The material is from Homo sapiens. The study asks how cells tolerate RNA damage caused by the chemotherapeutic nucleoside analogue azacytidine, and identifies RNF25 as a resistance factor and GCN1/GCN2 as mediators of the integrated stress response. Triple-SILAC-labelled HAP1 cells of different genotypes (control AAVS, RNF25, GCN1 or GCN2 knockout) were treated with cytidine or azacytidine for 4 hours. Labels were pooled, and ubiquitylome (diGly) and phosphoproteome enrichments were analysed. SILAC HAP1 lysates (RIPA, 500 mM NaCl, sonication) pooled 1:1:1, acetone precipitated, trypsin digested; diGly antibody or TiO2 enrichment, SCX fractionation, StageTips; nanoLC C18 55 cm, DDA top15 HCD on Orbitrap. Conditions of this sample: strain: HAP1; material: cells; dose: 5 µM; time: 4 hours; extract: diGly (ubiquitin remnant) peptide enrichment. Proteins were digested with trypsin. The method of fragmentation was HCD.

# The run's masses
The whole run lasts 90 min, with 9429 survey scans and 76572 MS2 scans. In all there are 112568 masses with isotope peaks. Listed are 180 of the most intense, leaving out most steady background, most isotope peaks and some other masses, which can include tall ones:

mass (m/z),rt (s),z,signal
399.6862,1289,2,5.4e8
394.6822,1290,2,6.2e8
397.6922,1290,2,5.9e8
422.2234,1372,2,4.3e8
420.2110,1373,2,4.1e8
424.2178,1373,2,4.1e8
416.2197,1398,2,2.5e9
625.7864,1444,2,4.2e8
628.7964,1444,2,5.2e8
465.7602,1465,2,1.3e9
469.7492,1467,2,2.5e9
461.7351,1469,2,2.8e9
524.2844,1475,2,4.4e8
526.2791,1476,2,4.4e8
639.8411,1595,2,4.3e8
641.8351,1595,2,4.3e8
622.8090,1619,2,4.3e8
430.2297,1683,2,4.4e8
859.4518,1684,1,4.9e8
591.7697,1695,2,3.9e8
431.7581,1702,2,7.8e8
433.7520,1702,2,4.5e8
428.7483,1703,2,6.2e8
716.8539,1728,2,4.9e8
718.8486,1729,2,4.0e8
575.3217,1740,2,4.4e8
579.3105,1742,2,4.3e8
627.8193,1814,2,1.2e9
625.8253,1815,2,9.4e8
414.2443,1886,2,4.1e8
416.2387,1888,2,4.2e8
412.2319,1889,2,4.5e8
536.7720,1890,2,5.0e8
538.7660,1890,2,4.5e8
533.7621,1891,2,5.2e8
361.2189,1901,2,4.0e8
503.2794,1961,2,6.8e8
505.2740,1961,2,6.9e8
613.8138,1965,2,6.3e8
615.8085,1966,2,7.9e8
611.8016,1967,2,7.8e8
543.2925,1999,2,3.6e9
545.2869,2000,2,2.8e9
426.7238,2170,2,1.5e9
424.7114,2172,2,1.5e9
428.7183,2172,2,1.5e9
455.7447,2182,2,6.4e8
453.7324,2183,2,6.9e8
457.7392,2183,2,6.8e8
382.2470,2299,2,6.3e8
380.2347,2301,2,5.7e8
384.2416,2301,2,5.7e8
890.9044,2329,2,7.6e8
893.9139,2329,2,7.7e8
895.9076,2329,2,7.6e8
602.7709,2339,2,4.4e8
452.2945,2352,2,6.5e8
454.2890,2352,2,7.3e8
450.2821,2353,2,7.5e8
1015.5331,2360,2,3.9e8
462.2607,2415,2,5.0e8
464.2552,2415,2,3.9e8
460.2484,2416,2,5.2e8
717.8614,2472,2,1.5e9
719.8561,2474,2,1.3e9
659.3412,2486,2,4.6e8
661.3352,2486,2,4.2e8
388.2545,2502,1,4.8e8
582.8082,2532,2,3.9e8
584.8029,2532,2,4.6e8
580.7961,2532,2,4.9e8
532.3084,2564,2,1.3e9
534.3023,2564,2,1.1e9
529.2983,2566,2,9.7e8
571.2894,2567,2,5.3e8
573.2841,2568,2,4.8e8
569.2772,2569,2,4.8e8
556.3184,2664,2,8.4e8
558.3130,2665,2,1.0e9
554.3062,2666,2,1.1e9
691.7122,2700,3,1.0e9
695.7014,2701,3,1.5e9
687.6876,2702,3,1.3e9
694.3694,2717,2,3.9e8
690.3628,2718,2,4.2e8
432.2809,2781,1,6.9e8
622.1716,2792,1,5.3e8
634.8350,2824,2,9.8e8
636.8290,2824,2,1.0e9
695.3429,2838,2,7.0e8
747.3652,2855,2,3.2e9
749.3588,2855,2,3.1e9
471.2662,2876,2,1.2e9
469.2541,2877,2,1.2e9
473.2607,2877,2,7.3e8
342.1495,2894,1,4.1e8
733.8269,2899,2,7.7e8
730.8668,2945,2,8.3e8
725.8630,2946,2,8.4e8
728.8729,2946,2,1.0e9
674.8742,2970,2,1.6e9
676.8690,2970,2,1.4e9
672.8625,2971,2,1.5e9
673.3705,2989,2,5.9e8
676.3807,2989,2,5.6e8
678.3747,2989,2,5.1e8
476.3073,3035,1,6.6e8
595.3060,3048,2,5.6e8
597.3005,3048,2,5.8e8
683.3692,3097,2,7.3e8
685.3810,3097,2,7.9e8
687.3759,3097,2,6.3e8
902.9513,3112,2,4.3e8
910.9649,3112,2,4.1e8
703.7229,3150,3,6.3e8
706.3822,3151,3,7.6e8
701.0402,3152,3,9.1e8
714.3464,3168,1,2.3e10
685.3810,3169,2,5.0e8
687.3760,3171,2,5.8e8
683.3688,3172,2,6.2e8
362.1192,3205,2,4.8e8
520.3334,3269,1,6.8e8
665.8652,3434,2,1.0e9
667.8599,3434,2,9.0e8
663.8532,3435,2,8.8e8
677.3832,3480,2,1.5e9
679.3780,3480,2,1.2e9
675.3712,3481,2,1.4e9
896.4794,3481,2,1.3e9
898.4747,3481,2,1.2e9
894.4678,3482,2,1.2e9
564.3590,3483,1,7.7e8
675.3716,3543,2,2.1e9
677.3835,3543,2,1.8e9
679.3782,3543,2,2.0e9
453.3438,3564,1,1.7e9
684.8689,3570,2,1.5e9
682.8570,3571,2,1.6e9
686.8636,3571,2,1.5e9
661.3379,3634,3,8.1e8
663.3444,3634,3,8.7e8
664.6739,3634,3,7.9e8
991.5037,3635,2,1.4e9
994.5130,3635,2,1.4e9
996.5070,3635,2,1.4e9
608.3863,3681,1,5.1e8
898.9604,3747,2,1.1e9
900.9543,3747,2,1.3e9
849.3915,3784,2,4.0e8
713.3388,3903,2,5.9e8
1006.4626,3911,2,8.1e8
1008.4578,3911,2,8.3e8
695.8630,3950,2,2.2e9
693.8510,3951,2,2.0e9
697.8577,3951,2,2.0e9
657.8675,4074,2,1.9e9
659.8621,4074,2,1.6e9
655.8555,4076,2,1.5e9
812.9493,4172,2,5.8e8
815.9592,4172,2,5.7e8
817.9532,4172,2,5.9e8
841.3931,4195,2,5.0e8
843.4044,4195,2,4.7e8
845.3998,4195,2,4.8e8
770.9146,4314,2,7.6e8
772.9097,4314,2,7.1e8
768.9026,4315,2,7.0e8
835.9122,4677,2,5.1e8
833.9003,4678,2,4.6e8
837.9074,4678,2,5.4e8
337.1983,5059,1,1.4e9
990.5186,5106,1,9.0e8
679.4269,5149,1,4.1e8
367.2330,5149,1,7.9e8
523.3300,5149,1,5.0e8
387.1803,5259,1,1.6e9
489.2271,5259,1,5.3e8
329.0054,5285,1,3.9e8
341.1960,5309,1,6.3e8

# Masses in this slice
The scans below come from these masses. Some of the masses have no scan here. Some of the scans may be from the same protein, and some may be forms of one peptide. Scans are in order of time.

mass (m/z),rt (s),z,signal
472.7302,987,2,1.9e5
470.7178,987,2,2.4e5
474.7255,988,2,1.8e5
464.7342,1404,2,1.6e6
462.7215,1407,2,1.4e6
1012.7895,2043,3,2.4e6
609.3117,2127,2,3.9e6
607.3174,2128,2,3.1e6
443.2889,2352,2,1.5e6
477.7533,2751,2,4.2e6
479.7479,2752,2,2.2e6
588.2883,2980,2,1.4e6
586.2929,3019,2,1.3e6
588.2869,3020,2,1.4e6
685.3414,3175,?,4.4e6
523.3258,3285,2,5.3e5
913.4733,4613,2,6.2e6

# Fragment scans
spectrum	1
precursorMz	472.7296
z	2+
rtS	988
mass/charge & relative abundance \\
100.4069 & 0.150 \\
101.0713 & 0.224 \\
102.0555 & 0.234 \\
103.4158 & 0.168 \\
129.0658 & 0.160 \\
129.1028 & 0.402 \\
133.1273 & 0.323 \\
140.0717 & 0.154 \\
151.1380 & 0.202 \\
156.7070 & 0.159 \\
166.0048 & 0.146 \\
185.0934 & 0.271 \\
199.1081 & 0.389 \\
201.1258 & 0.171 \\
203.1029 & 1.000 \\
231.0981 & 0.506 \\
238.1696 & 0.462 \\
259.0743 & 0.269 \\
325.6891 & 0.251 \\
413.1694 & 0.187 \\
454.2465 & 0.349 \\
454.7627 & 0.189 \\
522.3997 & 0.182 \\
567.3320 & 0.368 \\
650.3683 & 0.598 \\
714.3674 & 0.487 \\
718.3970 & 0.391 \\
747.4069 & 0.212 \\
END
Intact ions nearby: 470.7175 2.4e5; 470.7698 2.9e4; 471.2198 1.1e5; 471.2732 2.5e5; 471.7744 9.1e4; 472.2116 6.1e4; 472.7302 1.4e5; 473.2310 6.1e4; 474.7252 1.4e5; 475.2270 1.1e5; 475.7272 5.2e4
Identified fragments: [(102.0555, "imm. E"), (133.1273, "y1-H2O"), (151.1380, "y1"), (203.1029, "a2"), (231.0981, "b2"), (238.1696, "y2"), (454.2465, "y4"), (567.3320, "y5"), (650.3683, "y6-CH4SO"), (714.3674, "y6")]
Top candidate: TEM[Oxidation]LSESK[Label:2H(4)] (0.99)

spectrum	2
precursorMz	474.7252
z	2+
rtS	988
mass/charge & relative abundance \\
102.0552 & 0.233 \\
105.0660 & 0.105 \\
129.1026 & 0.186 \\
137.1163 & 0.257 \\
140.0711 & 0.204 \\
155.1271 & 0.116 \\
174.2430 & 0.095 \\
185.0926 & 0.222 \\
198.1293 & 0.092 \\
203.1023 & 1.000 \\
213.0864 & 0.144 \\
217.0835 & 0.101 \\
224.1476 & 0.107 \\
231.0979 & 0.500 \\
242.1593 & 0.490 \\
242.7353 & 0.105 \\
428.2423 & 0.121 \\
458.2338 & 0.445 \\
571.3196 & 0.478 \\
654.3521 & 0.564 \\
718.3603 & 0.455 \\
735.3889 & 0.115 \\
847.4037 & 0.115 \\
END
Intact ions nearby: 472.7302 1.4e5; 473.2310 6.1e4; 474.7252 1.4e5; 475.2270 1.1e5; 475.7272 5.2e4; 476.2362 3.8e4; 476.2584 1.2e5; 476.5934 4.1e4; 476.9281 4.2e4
Against scan 1, the neutral mass is about 3.99 Da heavier. Shared peaks include that scan's b2. Shifted by that mass: scan 1's y1 to 155.1271, y2 to 242.1593, y4 to 458.2338, y5 to 571.3196, y6 to 718.3603.
Identified fragments: [(102.0552, "imm. E"), (137.1163, "y1-H2O"), (155.1271, "y1"), (203.1023, "a2"), (213.0864, "b2-H2O"), (217.0835, "internal SE"), (224.1476, "y2-H2O"), (231.0979, "b2"), (242.1593, "y2"), (458.2338, "y4"), (571.3196, "y5"), (654.3521, "y6-CH4SO"), (718.3603, "y6"), (847.4037, "y7")]
Top candidate: TEM[Oxidation]LSESK[Label:13C(6)15N(2)] (0.99)

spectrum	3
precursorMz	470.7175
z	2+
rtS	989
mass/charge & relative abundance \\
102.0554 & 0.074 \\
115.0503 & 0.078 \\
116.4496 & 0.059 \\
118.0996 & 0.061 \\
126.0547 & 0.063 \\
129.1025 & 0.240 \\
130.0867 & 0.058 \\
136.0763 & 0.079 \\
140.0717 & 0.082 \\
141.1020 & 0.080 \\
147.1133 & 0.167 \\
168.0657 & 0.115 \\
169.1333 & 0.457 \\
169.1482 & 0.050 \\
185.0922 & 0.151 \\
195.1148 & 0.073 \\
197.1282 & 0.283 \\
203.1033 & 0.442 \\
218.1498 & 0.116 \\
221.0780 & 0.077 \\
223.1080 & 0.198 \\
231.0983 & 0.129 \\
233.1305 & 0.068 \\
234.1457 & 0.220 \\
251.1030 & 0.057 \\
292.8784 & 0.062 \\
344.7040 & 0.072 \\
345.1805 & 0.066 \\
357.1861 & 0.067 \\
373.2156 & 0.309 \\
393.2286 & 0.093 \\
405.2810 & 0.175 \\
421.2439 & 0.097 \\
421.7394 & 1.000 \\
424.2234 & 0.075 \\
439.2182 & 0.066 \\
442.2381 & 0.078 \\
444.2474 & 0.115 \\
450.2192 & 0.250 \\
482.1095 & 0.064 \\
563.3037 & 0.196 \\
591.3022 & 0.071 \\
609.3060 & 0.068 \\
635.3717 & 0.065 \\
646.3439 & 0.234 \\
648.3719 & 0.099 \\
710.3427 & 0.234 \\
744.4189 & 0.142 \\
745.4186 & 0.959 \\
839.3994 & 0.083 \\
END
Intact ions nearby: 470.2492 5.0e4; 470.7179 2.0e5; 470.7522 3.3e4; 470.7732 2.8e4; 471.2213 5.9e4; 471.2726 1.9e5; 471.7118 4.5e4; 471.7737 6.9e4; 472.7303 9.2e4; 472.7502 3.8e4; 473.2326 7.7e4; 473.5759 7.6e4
Compared with scan 1, this peptide measures about 4.02 Da lighter. Recurring here: that scan's b2. Shifted by that mass: that scan's y1 to 147.1133, y2 to 234.1457, y4 to 450.2192, y5 to 563.3037, y6 to 710.3427.
Identified fragments: [(102.0554, "imm. E"), (129.1025, "y1-H2O"), (130.0867, "y1-NH3"), (147.1133, "y1"), (203.1033, "a2"), (231.0983, "b2"), (234.1457, "y2"), (345.1805, "y3-H2O"), (450.2192, "y4"), (563.3037, "y5"), (646.3439, "y6-CH4SO"), (710.3427, "y6")]
Top candidate: TEM[Oxidation]LSESK (0.99)

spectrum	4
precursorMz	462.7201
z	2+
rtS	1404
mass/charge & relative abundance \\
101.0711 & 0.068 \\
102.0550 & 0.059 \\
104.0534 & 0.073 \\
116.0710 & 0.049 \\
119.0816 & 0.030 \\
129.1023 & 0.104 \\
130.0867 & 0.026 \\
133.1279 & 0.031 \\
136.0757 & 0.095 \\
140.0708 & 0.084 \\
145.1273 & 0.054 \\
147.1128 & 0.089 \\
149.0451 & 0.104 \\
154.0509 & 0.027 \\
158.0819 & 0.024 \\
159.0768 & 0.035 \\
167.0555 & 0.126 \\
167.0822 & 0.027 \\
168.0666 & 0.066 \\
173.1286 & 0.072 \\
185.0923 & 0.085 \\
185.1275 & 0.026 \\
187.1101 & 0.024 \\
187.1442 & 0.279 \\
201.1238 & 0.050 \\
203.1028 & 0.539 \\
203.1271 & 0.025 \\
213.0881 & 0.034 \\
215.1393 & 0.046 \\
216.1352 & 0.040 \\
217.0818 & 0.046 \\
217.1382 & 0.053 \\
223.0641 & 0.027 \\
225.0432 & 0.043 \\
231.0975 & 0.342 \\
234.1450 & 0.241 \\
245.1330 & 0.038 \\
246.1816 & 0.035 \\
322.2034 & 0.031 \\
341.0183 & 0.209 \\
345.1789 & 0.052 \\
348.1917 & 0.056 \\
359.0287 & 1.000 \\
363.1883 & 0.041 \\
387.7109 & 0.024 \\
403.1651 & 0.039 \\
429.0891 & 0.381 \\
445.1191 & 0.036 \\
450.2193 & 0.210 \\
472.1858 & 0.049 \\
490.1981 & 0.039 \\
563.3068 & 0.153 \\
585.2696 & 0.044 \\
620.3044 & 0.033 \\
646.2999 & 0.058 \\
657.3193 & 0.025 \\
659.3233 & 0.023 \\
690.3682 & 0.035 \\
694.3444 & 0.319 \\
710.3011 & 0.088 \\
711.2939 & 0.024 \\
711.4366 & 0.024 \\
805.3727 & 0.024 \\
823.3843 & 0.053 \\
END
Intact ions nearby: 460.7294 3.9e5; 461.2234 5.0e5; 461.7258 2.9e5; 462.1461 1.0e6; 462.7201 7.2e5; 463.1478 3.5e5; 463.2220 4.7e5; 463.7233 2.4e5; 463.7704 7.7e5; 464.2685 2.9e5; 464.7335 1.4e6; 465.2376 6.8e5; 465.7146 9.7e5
Compared with scan 3, this peptide measures about 15.99 Da lighter. Shared peaks include scan 3's b2, y1, y2, y4 and y5. Shifted by that mass: that scan's y6 to 694.3444.
Identified fragments: [(102.0550, "imm. E"), (104.0534, "imm. M"), (129.1023, "y1-H2O"), (130.0867, "y1-NH3"), (147.1128, "y1"), (203.1028, "a2"), (213.0881, "b2-H2O"), (216.1352, "y2-H2O"), (231.0975, "b2"), (234.1450, "y2"), (345.1789, "y3-H2O"), (363.1883, "y3"), (450.2193, "y4"), (563.3068, "y5"), (694.3444, "y6"), (805.3727, "y7-H2O"), (823.3843, "y7")]
Top candidate: TEMLSESK (0.99)

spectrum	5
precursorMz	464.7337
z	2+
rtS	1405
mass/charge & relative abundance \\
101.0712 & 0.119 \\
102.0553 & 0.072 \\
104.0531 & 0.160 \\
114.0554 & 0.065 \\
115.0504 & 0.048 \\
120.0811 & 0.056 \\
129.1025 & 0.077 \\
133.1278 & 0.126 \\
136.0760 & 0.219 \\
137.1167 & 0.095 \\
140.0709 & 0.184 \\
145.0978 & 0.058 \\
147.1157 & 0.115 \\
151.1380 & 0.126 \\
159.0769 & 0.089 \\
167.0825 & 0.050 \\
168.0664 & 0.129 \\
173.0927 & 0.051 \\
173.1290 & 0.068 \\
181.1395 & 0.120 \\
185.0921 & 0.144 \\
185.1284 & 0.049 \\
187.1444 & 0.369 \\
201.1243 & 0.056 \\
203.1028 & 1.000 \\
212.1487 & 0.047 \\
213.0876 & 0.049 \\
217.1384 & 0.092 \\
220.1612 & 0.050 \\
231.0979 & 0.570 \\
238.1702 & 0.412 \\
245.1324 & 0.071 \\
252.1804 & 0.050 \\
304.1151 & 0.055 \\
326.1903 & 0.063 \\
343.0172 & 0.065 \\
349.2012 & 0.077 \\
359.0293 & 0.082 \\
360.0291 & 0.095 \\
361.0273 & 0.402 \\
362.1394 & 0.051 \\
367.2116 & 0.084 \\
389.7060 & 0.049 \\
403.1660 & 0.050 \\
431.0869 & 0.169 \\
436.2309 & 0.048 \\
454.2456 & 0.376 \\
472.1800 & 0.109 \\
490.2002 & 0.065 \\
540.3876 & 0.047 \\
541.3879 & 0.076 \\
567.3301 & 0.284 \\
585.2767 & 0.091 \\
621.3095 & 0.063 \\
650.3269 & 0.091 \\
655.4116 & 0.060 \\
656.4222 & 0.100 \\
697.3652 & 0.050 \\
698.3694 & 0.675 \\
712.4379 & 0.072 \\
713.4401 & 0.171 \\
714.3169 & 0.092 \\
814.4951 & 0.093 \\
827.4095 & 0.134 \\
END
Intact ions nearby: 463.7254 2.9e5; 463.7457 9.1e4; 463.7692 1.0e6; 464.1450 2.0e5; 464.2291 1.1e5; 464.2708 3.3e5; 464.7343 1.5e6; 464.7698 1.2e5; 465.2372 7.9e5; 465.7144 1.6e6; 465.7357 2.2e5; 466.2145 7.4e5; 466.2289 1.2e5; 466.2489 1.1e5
Compared with scan 4, the neutral mass is about 4.03 Da heavier. Recurring here: scan 4's b2. Shifted by that mass: scan 4's y1 to 151.1380, y2 to 238.1702, y3 to 367.2116, y4 to 454.2456, y5 to 567.3301.
Identified fragments: [(102.0553, "imm. E"), (104.0531, "imm. M"), (133.1278, "y1-H2O"), (151.1380, "y1"), (173.1290, "internal LS-CO"), (201.1243, "internal LS"), (203.1028, "a2"), (213.0876, "b2-H2O"), (217.1384, "internal ML-CO"), (220.1612, "y2-H2O"), (231.0979, "b2"), (238.1702, "y2"), (245.1324, "internal ML"), (304.1151, "internal SES"), (349.2012, "y3-H2O"), (362.1394, "b3"), (367.2116, "y3"), (436.2309, "y4-H2O"), (454.2456, "y4"), (567.3301, "y5"), (698.3694, "y6"), (827.4095, "y7")]
Top candidate: TEMLSESK[Label:2H(4)] (0.99)

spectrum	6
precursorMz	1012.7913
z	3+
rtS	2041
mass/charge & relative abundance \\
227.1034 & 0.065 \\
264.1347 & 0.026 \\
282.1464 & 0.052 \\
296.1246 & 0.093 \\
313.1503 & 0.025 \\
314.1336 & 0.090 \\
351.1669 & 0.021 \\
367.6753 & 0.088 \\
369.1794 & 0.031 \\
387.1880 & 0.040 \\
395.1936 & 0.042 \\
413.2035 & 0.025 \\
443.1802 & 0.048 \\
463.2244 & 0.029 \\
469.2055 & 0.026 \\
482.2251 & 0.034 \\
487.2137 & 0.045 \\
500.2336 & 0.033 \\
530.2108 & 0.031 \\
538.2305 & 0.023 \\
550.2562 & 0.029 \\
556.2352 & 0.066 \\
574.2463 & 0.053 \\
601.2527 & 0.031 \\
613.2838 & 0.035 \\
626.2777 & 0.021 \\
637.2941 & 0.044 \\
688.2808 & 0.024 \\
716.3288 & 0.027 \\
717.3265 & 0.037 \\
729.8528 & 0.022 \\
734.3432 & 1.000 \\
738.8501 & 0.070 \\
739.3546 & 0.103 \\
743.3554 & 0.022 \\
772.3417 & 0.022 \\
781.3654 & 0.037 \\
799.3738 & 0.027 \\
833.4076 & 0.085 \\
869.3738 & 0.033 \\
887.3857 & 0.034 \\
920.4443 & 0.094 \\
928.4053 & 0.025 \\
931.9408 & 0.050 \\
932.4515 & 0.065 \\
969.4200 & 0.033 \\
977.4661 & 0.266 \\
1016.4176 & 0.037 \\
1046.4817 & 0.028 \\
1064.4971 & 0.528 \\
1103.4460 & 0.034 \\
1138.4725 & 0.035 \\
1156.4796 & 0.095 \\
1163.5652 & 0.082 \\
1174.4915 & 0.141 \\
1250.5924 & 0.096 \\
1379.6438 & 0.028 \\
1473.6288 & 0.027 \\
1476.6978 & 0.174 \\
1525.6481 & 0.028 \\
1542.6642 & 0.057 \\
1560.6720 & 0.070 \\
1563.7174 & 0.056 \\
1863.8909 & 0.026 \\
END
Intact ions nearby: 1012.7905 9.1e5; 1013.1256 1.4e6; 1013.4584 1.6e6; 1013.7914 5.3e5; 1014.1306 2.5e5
Identified fragments: [(227.1034, "internal PE"), (296.1246, "internal PSE-H2O"), (314.1336, "internal PSE"), (367.6753, "y8²⁺"), (387.1880, "internal PTTS"), (413.2035, "internal PESV"), (443.1802, "internal PSEE"), (463.2244, "y5"), (469.2055, "b3-H2O"), (487.2137, "b3"), (500.2336, "internal PESVS"), (530.2108, "internal PSEES"), (550.2562, "y6"), (556.2352, "b4-H2O"), (574.2463, "b4"), (613.2838, "internal PTTSPE"), (637.2941, "y7"), (716.3288, "y8-H2O"), (717.3265, "y8-NH3"), (729.8528, "y16-H2O²⁺"), (734.3432, "y8"), (738.8501, "y16²⁺"), (739.3546, "y16²⁺ 13C"), (833.4076, "y9"), (869.3738, "b7-H2O"), (887.3857, "b7"), (920.4443, "y10"), (928.4053, "b17-H2O²⁺"), (931.9408, "y20²⁺"), (977.4661, "y11"), (1016.4176, "b8"), (1046.4817, "y12-H2O"), (1064.4971, "y12"), (1103.4460, "b9"), (1156.4796, "b10-H2O"), (1163.5652, "y13"), (1174.4915, "b10"), (1250.5924, "y14"), (1379.6438, "y15"), (1473.6288, "b13"), (1476.6978, "y16"), (1542.6642, "b14-H2O"), (1560.6720, "b14"), (1563.7174, "y17")]
Top candidate: EDK[GG]SPSEESAPTTSPESVSGSVPSSGSSGR (0.99)

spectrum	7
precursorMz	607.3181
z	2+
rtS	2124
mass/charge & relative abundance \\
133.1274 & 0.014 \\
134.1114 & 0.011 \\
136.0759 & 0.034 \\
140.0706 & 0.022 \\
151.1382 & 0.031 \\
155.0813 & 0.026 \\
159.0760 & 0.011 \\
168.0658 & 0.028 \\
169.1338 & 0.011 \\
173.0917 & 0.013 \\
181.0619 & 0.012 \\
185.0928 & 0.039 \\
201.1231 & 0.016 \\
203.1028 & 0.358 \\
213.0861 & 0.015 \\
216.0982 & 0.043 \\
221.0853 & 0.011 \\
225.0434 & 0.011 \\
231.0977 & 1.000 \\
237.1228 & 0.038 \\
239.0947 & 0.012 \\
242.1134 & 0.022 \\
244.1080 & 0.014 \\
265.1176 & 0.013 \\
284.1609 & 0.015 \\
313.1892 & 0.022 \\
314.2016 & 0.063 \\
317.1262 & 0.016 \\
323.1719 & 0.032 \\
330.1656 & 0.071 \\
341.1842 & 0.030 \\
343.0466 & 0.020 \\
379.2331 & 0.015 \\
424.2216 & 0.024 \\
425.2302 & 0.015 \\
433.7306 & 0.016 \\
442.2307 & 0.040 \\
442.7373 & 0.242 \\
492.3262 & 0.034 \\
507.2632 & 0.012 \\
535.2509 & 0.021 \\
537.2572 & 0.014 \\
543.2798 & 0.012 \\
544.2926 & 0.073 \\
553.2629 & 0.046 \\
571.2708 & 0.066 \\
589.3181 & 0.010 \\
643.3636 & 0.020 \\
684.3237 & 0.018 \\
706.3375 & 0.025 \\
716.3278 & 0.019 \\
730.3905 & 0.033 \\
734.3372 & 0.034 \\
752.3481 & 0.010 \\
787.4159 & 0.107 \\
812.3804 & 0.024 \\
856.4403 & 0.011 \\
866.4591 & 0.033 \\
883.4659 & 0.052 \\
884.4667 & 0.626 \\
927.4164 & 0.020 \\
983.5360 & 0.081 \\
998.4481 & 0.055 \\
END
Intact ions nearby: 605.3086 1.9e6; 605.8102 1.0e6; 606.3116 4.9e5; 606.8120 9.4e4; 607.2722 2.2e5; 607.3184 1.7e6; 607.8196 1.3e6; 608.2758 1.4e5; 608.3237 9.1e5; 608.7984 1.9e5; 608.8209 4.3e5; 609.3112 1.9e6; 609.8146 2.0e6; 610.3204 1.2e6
Identified fragments: [(133.1274, "y1-H2O"), (134.1114, "y1-NH3"), (136.0759, "imm. Y"), (151.1382, "y1"), (155.0813, "internal PG"), (201.1231, "internal VT"), (203.1028, "a2"), (213.0861, "b2-H2O"), (231.0977, "b2"), (242.1134, "internal PGS"), (314.2016, "y2"), (330.1656, "b3"), (341.1842, "internal VPGS"), (425.2302, "y3-H2O"), (433.7306, "y8-H2O²⁺"), (442.2307, "internal PGSVT"), (442.7373, "y8²⁺"), (543.2798, "a6"), (544.2926, "y4"), (553.2629, "b6-H2O"), (571.2708, "b6"), (643.3636, "y5"), (730.3905, "y6"), (787.4159, "y7"), (866.4591, "y8-H2O"), (884.4667, "y8"), (983.5360, "y9")]
Top candidate: TEVPGSVTEYK[Label:2H(4)] (0.99)

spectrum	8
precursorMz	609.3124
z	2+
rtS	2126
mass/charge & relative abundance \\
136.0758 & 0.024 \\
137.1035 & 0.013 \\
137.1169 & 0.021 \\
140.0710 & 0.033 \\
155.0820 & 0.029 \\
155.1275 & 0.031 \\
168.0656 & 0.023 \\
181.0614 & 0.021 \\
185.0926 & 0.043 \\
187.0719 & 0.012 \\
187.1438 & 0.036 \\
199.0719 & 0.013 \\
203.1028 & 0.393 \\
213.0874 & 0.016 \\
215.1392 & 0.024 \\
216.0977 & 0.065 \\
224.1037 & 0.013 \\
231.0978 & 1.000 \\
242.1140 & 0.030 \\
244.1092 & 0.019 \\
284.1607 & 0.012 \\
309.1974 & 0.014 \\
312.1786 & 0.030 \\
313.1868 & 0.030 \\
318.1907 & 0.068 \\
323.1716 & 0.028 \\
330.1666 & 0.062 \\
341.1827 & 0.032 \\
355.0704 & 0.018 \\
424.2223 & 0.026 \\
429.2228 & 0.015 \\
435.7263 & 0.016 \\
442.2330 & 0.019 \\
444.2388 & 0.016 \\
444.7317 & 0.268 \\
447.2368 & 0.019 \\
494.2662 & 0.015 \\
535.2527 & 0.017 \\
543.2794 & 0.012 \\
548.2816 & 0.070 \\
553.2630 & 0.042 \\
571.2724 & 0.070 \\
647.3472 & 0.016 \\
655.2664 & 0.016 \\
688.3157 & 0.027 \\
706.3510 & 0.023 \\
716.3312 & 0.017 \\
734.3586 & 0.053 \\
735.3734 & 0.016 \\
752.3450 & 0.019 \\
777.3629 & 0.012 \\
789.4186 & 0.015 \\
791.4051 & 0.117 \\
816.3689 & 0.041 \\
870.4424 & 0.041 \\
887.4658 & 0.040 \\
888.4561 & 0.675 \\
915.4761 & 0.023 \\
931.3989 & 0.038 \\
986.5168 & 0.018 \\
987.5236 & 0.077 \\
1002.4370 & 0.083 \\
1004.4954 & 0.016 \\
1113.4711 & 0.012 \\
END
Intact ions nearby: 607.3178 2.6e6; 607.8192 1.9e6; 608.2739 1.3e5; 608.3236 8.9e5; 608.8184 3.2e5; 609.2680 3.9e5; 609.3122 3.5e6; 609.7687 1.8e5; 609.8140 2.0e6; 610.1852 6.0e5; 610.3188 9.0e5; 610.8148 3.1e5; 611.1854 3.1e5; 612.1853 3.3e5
Compared with scan 7, this peptide measures about 3.99 Da heavier. Shared peaks include that scan's b2, b3 and b6. Shifted by that mass: scan 7's y1 to 155.1275, y2 to 318.1907, y4 to 548.2816, y5 to 647.3472, y7 to 791.4051.
Identified fragments: [(136.0758, "imm. Y"), (137.1169, "y1-H2O"), (155.0820, "internal PG"), (155.1275, "y1"), (203.1028, "a2"), (213.0874, "b2-H2O"), (224.1037, "internal PGS-H2O"), (231.0978, "b2"), (242.1140, "internal PGS"), (318.1907, "y2"), (330.1666, "b3"), (341.1827, "internal VPGS"), (429.2228, "y3-H2O"), (435.7263, "y8-H2O²⁺"), (442.2330, "internal PGSVT"), (444.7317, "y8²⁺"), (447.2368, "y3"), (494.2662, "y9²⁺"), (543.2794, "a6"), (548.2816, "y4"), (553.2630, "b6-H2O"), (571.2724, "b6"), (647.3472, "y5"), (791.4051, "y7"), (870.4424, "y8-H2O"), (888.4561, "y8"), (987.5236, "y9")]
Top candidate: TEVPGSVTEYK[Label:13C(6)15N(2)] (0.99)

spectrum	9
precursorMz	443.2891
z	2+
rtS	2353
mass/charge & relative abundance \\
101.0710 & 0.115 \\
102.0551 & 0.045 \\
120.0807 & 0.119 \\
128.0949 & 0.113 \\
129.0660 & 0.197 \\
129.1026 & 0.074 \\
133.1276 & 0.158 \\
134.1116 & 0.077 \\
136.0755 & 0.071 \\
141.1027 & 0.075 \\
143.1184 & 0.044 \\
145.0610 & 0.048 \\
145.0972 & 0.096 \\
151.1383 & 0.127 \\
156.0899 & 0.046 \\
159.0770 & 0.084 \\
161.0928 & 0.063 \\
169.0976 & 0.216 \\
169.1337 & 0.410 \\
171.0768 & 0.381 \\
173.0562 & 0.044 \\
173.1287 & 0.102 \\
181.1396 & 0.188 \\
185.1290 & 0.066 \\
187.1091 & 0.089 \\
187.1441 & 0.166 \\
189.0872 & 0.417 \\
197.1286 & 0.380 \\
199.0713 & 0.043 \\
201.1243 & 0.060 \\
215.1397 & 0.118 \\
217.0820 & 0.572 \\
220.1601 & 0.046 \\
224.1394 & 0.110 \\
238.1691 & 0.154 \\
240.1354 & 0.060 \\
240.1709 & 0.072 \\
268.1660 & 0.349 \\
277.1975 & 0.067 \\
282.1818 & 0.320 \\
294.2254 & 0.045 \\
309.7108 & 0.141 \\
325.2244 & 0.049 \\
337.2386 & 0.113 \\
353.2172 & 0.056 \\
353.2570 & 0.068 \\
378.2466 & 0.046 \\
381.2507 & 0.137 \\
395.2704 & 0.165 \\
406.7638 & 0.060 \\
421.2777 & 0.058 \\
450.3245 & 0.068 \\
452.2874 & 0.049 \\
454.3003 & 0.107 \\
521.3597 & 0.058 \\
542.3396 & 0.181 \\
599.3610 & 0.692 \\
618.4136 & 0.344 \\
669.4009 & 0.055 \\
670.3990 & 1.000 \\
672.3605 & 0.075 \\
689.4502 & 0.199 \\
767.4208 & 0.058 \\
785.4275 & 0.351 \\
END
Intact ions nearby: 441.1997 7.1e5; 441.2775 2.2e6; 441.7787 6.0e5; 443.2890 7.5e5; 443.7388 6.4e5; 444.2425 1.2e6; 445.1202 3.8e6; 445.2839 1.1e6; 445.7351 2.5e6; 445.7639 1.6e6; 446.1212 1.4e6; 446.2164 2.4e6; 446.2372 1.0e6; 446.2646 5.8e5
Identified fragments: nothing assigned
Top candidate: not identified

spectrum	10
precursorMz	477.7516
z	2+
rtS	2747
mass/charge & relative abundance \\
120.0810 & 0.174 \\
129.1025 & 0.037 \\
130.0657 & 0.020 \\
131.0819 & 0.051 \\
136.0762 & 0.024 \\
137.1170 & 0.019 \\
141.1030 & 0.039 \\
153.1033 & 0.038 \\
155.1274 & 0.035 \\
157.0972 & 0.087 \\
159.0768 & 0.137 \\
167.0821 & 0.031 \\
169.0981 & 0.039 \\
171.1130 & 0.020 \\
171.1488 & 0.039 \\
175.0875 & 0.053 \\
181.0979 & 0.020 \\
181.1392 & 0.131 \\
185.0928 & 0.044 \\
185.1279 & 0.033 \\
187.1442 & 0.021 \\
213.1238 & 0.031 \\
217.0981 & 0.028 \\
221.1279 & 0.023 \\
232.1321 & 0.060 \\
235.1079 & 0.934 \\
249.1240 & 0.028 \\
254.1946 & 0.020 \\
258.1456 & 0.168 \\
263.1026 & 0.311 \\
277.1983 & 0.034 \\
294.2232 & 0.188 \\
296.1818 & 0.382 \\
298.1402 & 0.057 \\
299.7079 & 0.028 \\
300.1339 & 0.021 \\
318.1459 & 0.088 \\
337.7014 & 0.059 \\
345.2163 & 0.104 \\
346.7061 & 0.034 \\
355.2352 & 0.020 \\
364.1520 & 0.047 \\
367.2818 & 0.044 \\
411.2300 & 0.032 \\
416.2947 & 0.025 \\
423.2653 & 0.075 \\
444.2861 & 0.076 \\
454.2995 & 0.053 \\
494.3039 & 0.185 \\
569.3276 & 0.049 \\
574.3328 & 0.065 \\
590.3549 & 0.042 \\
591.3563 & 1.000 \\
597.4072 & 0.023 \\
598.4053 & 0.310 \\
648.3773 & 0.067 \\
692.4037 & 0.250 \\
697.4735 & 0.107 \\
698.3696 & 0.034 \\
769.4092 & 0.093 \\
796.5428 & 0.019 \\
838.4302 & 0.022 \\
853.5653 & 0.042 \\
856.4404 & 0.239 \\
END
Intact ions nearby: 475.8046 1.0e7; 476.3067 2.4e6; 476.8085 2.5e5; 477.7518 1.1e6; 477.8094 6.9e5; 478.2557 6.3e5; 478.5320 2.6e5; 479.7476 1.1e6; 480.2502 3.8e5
Identified fragments: [(120.0810, "imm. F"), (141.1030, "internal PA-CO"), (169.0981, "internal PA"), (181.1392, "y1"), (221.1279, "internal FT-CO"), (235.1079, "a2"), (249.1240, "internal FT"), (263.1026, "b2"), (277.1983, "y2-NH3"), (294.2232, "y2"), (296.1818, "y5²⁺"), (298.1402, "internal PAE"), (337.7014, "y6-H2O²⁺"), (346.7061, "y6²⁺"), (364.1520, "b3"), (411.2300, "y7-H2O²⁺"), (423.2653, "y3"), (494.3039, "y4"), (574.3328, "y5-NH3"), (591.3563, "y5"), (692.4037, "y6")]
Top candidate: DFTPAELR[Label:13C(6)] (0.99)

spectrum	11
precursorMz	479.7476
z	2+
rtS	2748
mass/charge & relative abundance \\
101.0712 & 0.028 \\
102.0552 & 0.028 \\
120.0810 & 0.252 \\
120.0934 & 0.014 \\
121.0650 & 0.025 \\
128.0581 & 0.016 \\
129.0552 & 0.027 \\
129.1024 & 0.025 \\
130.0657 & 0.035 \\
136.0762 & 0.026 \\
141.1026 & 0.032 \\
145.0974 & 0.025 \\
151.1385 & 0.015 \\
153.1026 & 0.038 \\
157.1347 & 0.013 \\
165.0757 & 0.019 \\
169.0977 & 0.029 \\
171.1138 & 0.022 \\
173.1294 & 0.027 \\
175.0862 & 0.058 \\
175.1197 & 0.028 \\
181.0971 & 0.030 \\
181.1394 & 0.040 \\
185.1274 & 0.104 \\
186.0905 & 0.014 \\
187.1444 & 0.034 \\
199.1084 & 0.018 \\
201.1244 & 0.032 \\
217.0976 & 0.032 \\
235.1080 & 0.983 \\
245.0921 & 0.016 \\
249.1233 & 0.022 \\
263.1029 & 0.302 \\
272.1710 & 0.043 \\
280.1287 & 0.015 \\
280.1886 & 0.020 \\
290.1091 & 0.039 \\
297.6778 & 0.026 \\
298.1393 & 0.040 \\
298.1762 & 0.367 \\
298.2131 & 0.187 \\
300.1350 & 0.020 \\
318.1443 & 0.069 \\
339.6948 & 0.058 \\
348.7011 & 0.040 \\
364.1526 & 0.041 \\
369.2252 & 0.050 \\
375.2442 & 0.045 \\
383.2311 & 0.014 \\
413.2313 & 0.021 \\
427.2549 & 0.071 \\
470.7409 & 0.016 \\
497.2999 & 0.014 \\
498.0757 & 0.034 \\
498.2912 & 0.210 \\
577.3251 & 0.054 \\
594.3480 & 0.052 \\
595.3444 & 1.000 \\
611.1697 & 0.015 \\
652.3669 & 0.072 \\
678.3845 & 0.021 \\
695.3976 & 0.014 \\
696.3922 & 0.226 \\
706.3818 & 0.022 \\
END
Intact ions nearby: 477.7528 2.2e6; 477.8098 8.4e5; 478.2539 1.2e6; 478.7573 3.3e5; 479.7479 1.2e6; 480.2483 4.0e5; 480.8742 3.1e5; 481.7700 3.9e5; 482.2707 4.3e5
Relative to scan 10, the neutral mass is about 3.99 Da heavier. Recurring here: scan 10's b2 and b3. Shifted by that mass: that scan's y1 to 185.1274, y2 to 298.2131, y3 to 427.2549, y4 to 498.2912, y5 to 595.3444.
Identified fragments: [(102.0552, "imm. E"), (120.0810, "imm. F"), (141.1026, "internal PA-CO"), (169.0977, "internal PA"), (171.1138, "internal TP-CO"), (181.0971, "internal TP-H2O"), (185.1274, "y1"), (199.1084, "internal TP"), (235.1080, "a2"), (245.0921, "b2-H2O"), (249.1233, "internal FT"), (263.1029, "b2"), (280.1287, "internal PAE-H2O"), (298.1393, "internal PAE"), (298.1762, "y5²⁺"), (298.2131, "y2"), (339.6948, "y6-H2O²⁺"), (348.7011, "y6²⁺"), (364.1526, "b3"), (413.2313, "y7-H2O²⁺"), (427.2549, "y3"), (470.7409, "precursor-H2O²⁺"), (498.2912, "y4"), (595.3444, "y5"), (678.3845, "y6-H2O"), (696.3922, "y6")]
Top candidate: DFTPAELR[Label:13C(6)15N(4)] (0.99)

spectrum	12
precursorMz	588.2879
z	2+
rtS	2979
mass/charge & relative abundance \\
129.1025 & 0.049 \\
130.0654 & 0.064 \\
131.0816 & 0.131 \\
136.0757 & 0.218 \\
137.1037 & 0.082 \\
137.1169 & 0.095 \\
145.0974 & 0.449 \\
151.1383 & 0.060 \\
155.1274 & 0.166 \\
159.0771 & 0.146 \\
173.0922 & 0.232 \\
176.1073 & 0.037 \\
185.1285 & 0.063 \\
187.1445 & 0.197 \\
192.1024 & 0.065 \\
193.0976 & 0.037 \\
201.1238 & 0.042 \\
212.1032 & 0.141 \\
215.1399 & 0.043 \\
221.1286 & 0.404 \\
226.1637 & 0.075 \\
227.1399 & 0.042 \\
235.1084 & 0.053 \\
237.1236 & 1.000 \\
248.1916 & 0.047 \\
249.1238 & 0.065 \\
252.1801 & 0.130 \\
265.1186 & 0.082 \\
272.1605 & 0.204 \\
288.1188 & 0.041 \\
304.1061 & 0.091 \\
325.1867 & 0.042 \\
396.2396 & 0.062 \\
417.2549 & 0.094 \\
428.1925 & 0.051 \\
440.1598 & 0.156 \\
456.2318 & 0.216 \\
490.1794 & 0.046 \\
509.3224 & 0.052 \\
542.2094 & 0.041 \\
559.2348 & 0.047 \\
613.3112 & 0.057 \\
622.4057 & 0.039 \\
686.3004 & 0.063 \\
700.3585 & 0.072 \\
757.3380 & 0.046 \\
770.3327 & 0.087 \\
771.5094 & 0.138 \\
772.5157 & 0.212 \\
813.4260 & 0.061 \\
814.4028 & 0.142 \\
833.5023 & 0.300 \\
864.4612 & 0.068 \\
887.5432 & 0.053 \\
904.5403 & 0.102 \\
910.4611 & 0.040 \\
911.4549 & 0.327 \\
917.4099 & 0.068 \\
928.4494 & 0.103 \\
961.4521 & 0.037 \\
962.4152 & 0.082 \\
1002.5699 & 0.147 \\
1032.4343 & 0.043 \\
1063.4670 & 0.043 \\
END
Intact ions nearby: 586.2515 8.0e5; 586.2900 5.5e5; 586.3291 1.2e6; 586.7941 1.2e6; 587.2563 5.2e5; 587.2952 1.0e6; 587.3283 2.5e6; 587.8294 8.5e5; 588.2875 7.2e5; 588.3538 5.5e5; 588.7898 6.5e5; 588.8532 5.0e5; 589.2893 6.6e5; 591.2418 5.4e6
Identified fragments: [(136.0757, "imm. Y"), (137.1169, "y1-H2O"), (155.1274, "y1"), (226.1637, "y2"), (237.1236, "a2"), (265.1186, "b2"), (440.1598, "internal PNC[+125.0477]"), (456.2318, "y7²⁺"), (490.1794, "internal NC[+125.0477]F"), (686.3004, "internal PNC[+125.0477]FV"), (700.3585, "y5"), (757.3380, "internal PNC[+125.0477]FVA"), (814.4028, "y6"), (911.4549, "y7")]
Top candidate: TYPNC[+125.0477]FVAK[+8.0142] (0.65)

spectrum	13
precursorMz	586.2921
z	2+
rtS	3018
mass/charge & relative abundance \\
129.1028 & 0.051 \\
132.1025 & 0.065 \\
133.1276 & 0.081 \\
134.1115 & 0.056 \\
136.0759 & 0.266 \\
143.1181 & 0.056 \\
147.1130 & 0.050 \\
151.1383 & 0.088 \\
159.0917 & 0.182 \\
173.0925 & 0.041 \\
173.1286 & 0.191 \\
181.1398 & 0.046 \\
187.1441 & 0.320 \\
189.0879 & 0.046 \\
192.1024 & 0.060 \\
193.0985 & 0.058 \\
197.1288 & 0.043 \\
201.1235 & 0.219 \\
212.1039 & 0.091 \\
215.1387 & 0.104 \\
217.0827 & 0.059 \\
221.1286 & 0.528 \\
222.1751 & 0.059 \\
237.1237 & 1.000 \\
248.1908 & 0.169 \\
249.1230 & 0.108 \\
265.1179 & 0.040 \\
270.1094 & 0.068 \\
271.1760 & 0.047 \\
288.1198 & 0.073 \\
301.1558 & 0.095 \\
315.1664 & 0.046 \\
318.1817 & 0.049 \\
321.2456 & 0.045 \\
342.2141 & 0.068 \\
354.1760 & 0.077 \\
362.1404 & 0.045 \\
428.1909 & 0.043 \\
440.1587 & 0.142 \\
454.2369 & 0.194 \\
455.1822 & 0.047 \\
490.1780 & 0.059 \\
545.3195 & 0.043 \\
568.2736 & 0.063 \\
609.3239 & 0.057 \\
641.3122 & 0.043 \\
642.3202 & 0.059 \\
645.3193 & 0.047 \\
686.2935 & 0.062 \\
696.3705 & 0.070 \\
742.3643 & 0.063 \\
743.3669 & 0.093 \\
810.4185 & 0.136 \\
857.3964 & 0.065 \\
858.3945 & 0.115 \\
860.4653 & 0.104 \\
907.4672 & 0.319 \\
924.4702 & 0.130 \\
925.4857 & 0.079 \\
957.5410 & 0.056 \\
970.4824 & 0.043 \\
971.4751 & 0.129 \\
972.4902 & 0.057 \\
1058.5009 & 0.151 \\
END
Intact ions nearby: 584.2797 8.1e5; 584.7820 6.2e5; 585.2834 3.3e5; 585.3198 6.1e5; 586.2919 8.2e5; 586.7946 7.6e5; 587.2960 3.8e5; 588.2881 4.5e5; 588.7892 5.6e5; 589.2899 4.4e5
Identified fragments: [(133.1276, "y1-H2O"), (134.1115, "y1-NH3"), (136.0759, "imm. Y"), (151.1383, "y1"), (222.1751, "y2"), (237.1237, "a2"), (265.1179, "b2"), (318.1817, "internal FVA"), (321.2456, "y3"), (440.1587, "internal PNC[+125.0477]"), (454.2369, "y7²⁺"), (490.1780, "internal NC[+125.0477]F"), (686.2935, "internal PNC[+125.0477]FV"), (696.3705, "y5"), (810.4185, "y6"), (907.4672, "y7")]
Top candidate: TYPNC[+125.0477]FVAK[+4.0251] (0.85)

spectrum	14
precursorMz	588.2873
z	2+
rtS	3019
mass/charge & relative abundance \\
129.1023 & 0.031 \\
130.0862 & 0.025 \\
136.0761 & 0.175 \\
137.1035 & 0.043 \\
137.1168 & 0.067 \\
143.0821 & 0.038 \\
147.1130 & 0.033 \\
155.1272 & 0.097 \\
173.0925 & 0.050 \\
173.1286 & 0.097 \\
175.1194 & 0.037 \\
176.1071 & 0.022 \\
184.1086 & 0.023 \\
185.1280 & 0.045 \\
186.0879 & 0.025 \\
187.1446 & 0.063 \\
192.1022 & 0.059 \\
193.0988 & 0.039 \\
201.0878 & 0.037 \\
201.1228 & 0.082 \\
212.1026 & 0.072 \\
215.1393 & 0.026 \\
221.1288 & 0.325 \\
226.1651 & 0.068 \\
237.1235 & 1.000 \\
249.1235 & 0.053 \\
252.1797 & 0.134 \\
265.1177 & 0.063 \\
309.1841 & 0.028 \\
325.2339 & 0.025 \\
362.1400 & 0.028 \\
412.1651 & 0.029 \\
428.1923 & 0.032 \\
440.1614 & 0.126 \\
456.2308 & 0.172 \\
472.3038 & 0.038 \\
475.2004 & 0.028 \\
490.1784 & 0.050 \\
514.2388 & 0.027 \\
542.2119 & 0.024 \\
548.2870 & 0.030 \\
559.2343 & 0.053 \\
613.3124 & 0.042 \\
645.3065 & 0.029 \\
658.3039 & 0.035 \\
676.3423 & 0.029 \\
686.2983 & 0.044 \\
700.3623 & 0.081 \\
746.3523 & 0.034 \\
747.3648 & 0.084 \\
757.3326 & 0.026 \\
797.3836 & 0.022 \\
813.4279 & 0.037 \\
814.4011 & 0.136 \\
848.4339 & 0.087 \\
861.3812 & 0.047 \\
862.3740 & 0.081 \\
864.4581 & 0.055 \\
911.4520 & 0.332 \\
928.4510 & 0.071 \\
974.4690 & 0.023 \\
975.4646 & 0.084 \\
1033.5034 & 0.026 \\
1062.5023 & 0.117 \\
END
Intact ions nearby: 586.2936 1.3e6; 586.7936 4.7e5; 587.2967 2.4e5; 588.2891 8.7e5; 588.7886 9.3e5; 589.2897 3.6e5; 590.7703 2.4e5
Relative to scan 13, the neutral mass is about 3.99 Da heavier. Recurring here: that scan's b2. Shifted by that mass: scan 13's y1 to 155.1272, y2 to 226.1651, y3 to 325.2339, y5 to 700.3623, y6 to 814.4011.
Identified fragments: [(136.0761, "imm. Y"), (137.1168, "y1-H2O"), (155.1272, "y1"), (184.1086, "internal PN-CO"), (212.1026, "internal PN"), (226.1651, "y2"), (237.1235, "a2"), (265.1177, "b2"), (325.2339, "y3"), (440.1614, "internal PNC[+125.0477]"), (456.2308, "y7²⁺"), (472.3038, "y4"), (475.2004, "internal C[+125.0477]FV"), (490.1784, "internal NC[+125.0477]F"), (686.2983, "internal PNC[+125.0477]FV"), (700.3623, "y5"), (757.3326, "internal PNC[+125.0477]FVA"), (797.3836, "y6-NH3"), (814.4011, "y6"), (911.4520, "y7")]
Top candidate: TYPNC[+125.0477]FVAK[+8.0142] (0.90)

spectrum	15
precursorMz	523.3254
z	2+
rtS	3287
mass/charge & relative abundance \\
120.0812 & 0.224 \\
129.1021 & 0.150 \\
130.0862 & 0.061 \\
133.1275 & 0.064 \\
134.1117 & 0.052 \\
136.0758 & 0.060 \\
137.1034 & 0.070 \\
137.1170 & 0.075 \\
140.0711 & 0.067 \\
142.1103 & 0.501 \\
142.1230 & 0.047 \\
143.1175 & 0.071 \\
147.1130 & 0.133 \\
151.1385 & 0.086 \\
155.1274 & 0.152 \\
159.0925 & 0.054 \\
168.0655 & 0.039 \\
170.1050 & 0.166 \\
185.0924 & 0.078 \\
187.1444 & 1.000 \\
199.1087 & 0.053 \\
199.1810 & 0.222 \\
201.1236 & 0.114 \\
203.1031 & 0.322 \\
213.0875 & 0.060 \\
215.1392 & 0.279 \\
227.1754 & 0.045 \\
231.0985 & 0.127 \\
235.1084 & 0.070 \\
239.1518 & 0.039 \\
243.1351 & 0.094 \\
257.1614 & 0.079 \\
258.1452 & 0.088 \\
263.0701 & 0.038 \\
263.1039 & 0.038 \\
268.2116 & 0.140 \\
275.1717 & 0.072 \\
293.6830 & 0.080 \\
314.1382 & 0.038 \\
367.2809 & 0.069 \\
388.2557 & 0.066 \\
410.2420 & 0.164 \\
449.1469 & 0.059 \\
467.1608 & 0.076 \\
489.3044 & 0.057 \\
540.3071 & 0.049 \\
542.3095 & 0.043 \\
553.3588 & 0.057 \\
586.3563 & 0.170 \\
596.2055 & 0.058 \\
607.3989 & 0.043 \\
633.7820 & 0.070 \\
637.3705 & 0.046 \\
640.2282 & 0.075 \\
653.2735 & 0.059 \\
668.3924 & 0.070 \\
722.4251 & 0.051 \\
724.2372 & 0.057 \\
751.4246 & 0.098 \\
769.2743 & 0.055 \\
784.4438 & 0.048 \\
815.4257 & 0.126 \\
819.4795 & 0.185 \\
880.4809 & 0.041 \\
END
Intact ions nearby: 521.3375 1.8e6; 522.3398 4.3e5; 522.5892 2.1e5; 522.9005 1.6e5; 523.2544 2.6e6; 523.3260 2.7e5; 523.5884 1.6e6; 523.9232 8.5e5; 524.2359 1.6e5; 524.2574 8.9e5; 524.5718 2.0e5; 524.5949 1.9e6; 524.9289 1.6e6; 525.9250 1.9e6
Identified fragments: [(133.1275, "y1-H2O"), (134.1117, "y1-NH3"), (151.1385, "y1"), (199.1810, "a2"), (227.1754, "b2"), (410.2420, "y7²⁺"), (540.3071, "b5"), (607.3989, "y5"), (722.4251, "y6"), (819.4795, "y7")]
Top candidate: LLPDTILEK[Label:2H(4)] (0.80)

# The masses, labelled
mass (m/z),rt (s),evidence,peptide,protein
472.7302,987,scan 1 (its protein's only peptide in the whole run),TEM[Oxidation]LSESK[Label:2H(4)],ASDURF (rests on one peptide)
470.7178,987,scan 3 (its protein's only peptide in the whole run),TEM[Oxidation]LSESK,ASDURF (rests on one peptide)
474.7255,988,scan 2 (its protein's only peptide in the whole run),TEM[Oxidation]LSESK[Label:13C(6)15N(2)],ASDURF (rests on one peptide)
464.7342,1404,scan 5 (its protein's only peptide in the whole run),TEMLSESK[Label:2H(4)],ASDURF (rests on one peptide)
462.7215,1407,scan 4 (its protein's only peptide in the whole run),TEMLSESK,ASDURF (rests on one peptide)
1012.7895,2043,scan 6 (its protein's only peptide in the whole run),EDK[GG]SPSEESAPTTSPESVSGSVPSSGSSGR,RAD23A (rests on one peptide)
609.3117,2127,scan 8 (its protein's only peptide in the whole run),TEVPGSVTEYK[Label:13C(6)15N(2)],MPI (rests on one peptide)
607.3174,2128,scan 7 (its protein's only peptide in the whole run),TEVPGSVTEYK[Label:2H(4)],MPI (rests on one peptide)
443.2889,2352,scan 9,no label,-
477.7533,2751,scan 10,DFTPAELR[Label:13C(6)],PGRMC1
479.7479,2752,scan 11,DFTPAELR[Label:13C(6)15N(4)],PGRMC1
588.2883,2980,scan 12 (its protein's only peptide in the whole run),TYPNC[+125.0477]FVAK[+8.0142] (uncertain),"DEPTOR, if the peptide is right (rests on one peptide)"
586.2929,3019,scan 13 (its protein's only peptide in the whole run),TYPNC[+125.0477]FVAK[+4.0251],DEPTOR (rests on one peptide)
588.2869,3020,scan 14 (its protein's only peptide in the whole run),TYPNC[+125.0477]FVAK[+8.0142],DEPTOR (rests on one peptide)
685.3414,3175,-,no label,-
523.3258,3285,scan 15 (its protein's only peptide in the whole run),LLPDTILEK[Label:2H(4)] (uncertain),"NOL7, if the peptide is right (rests on one peptide)"
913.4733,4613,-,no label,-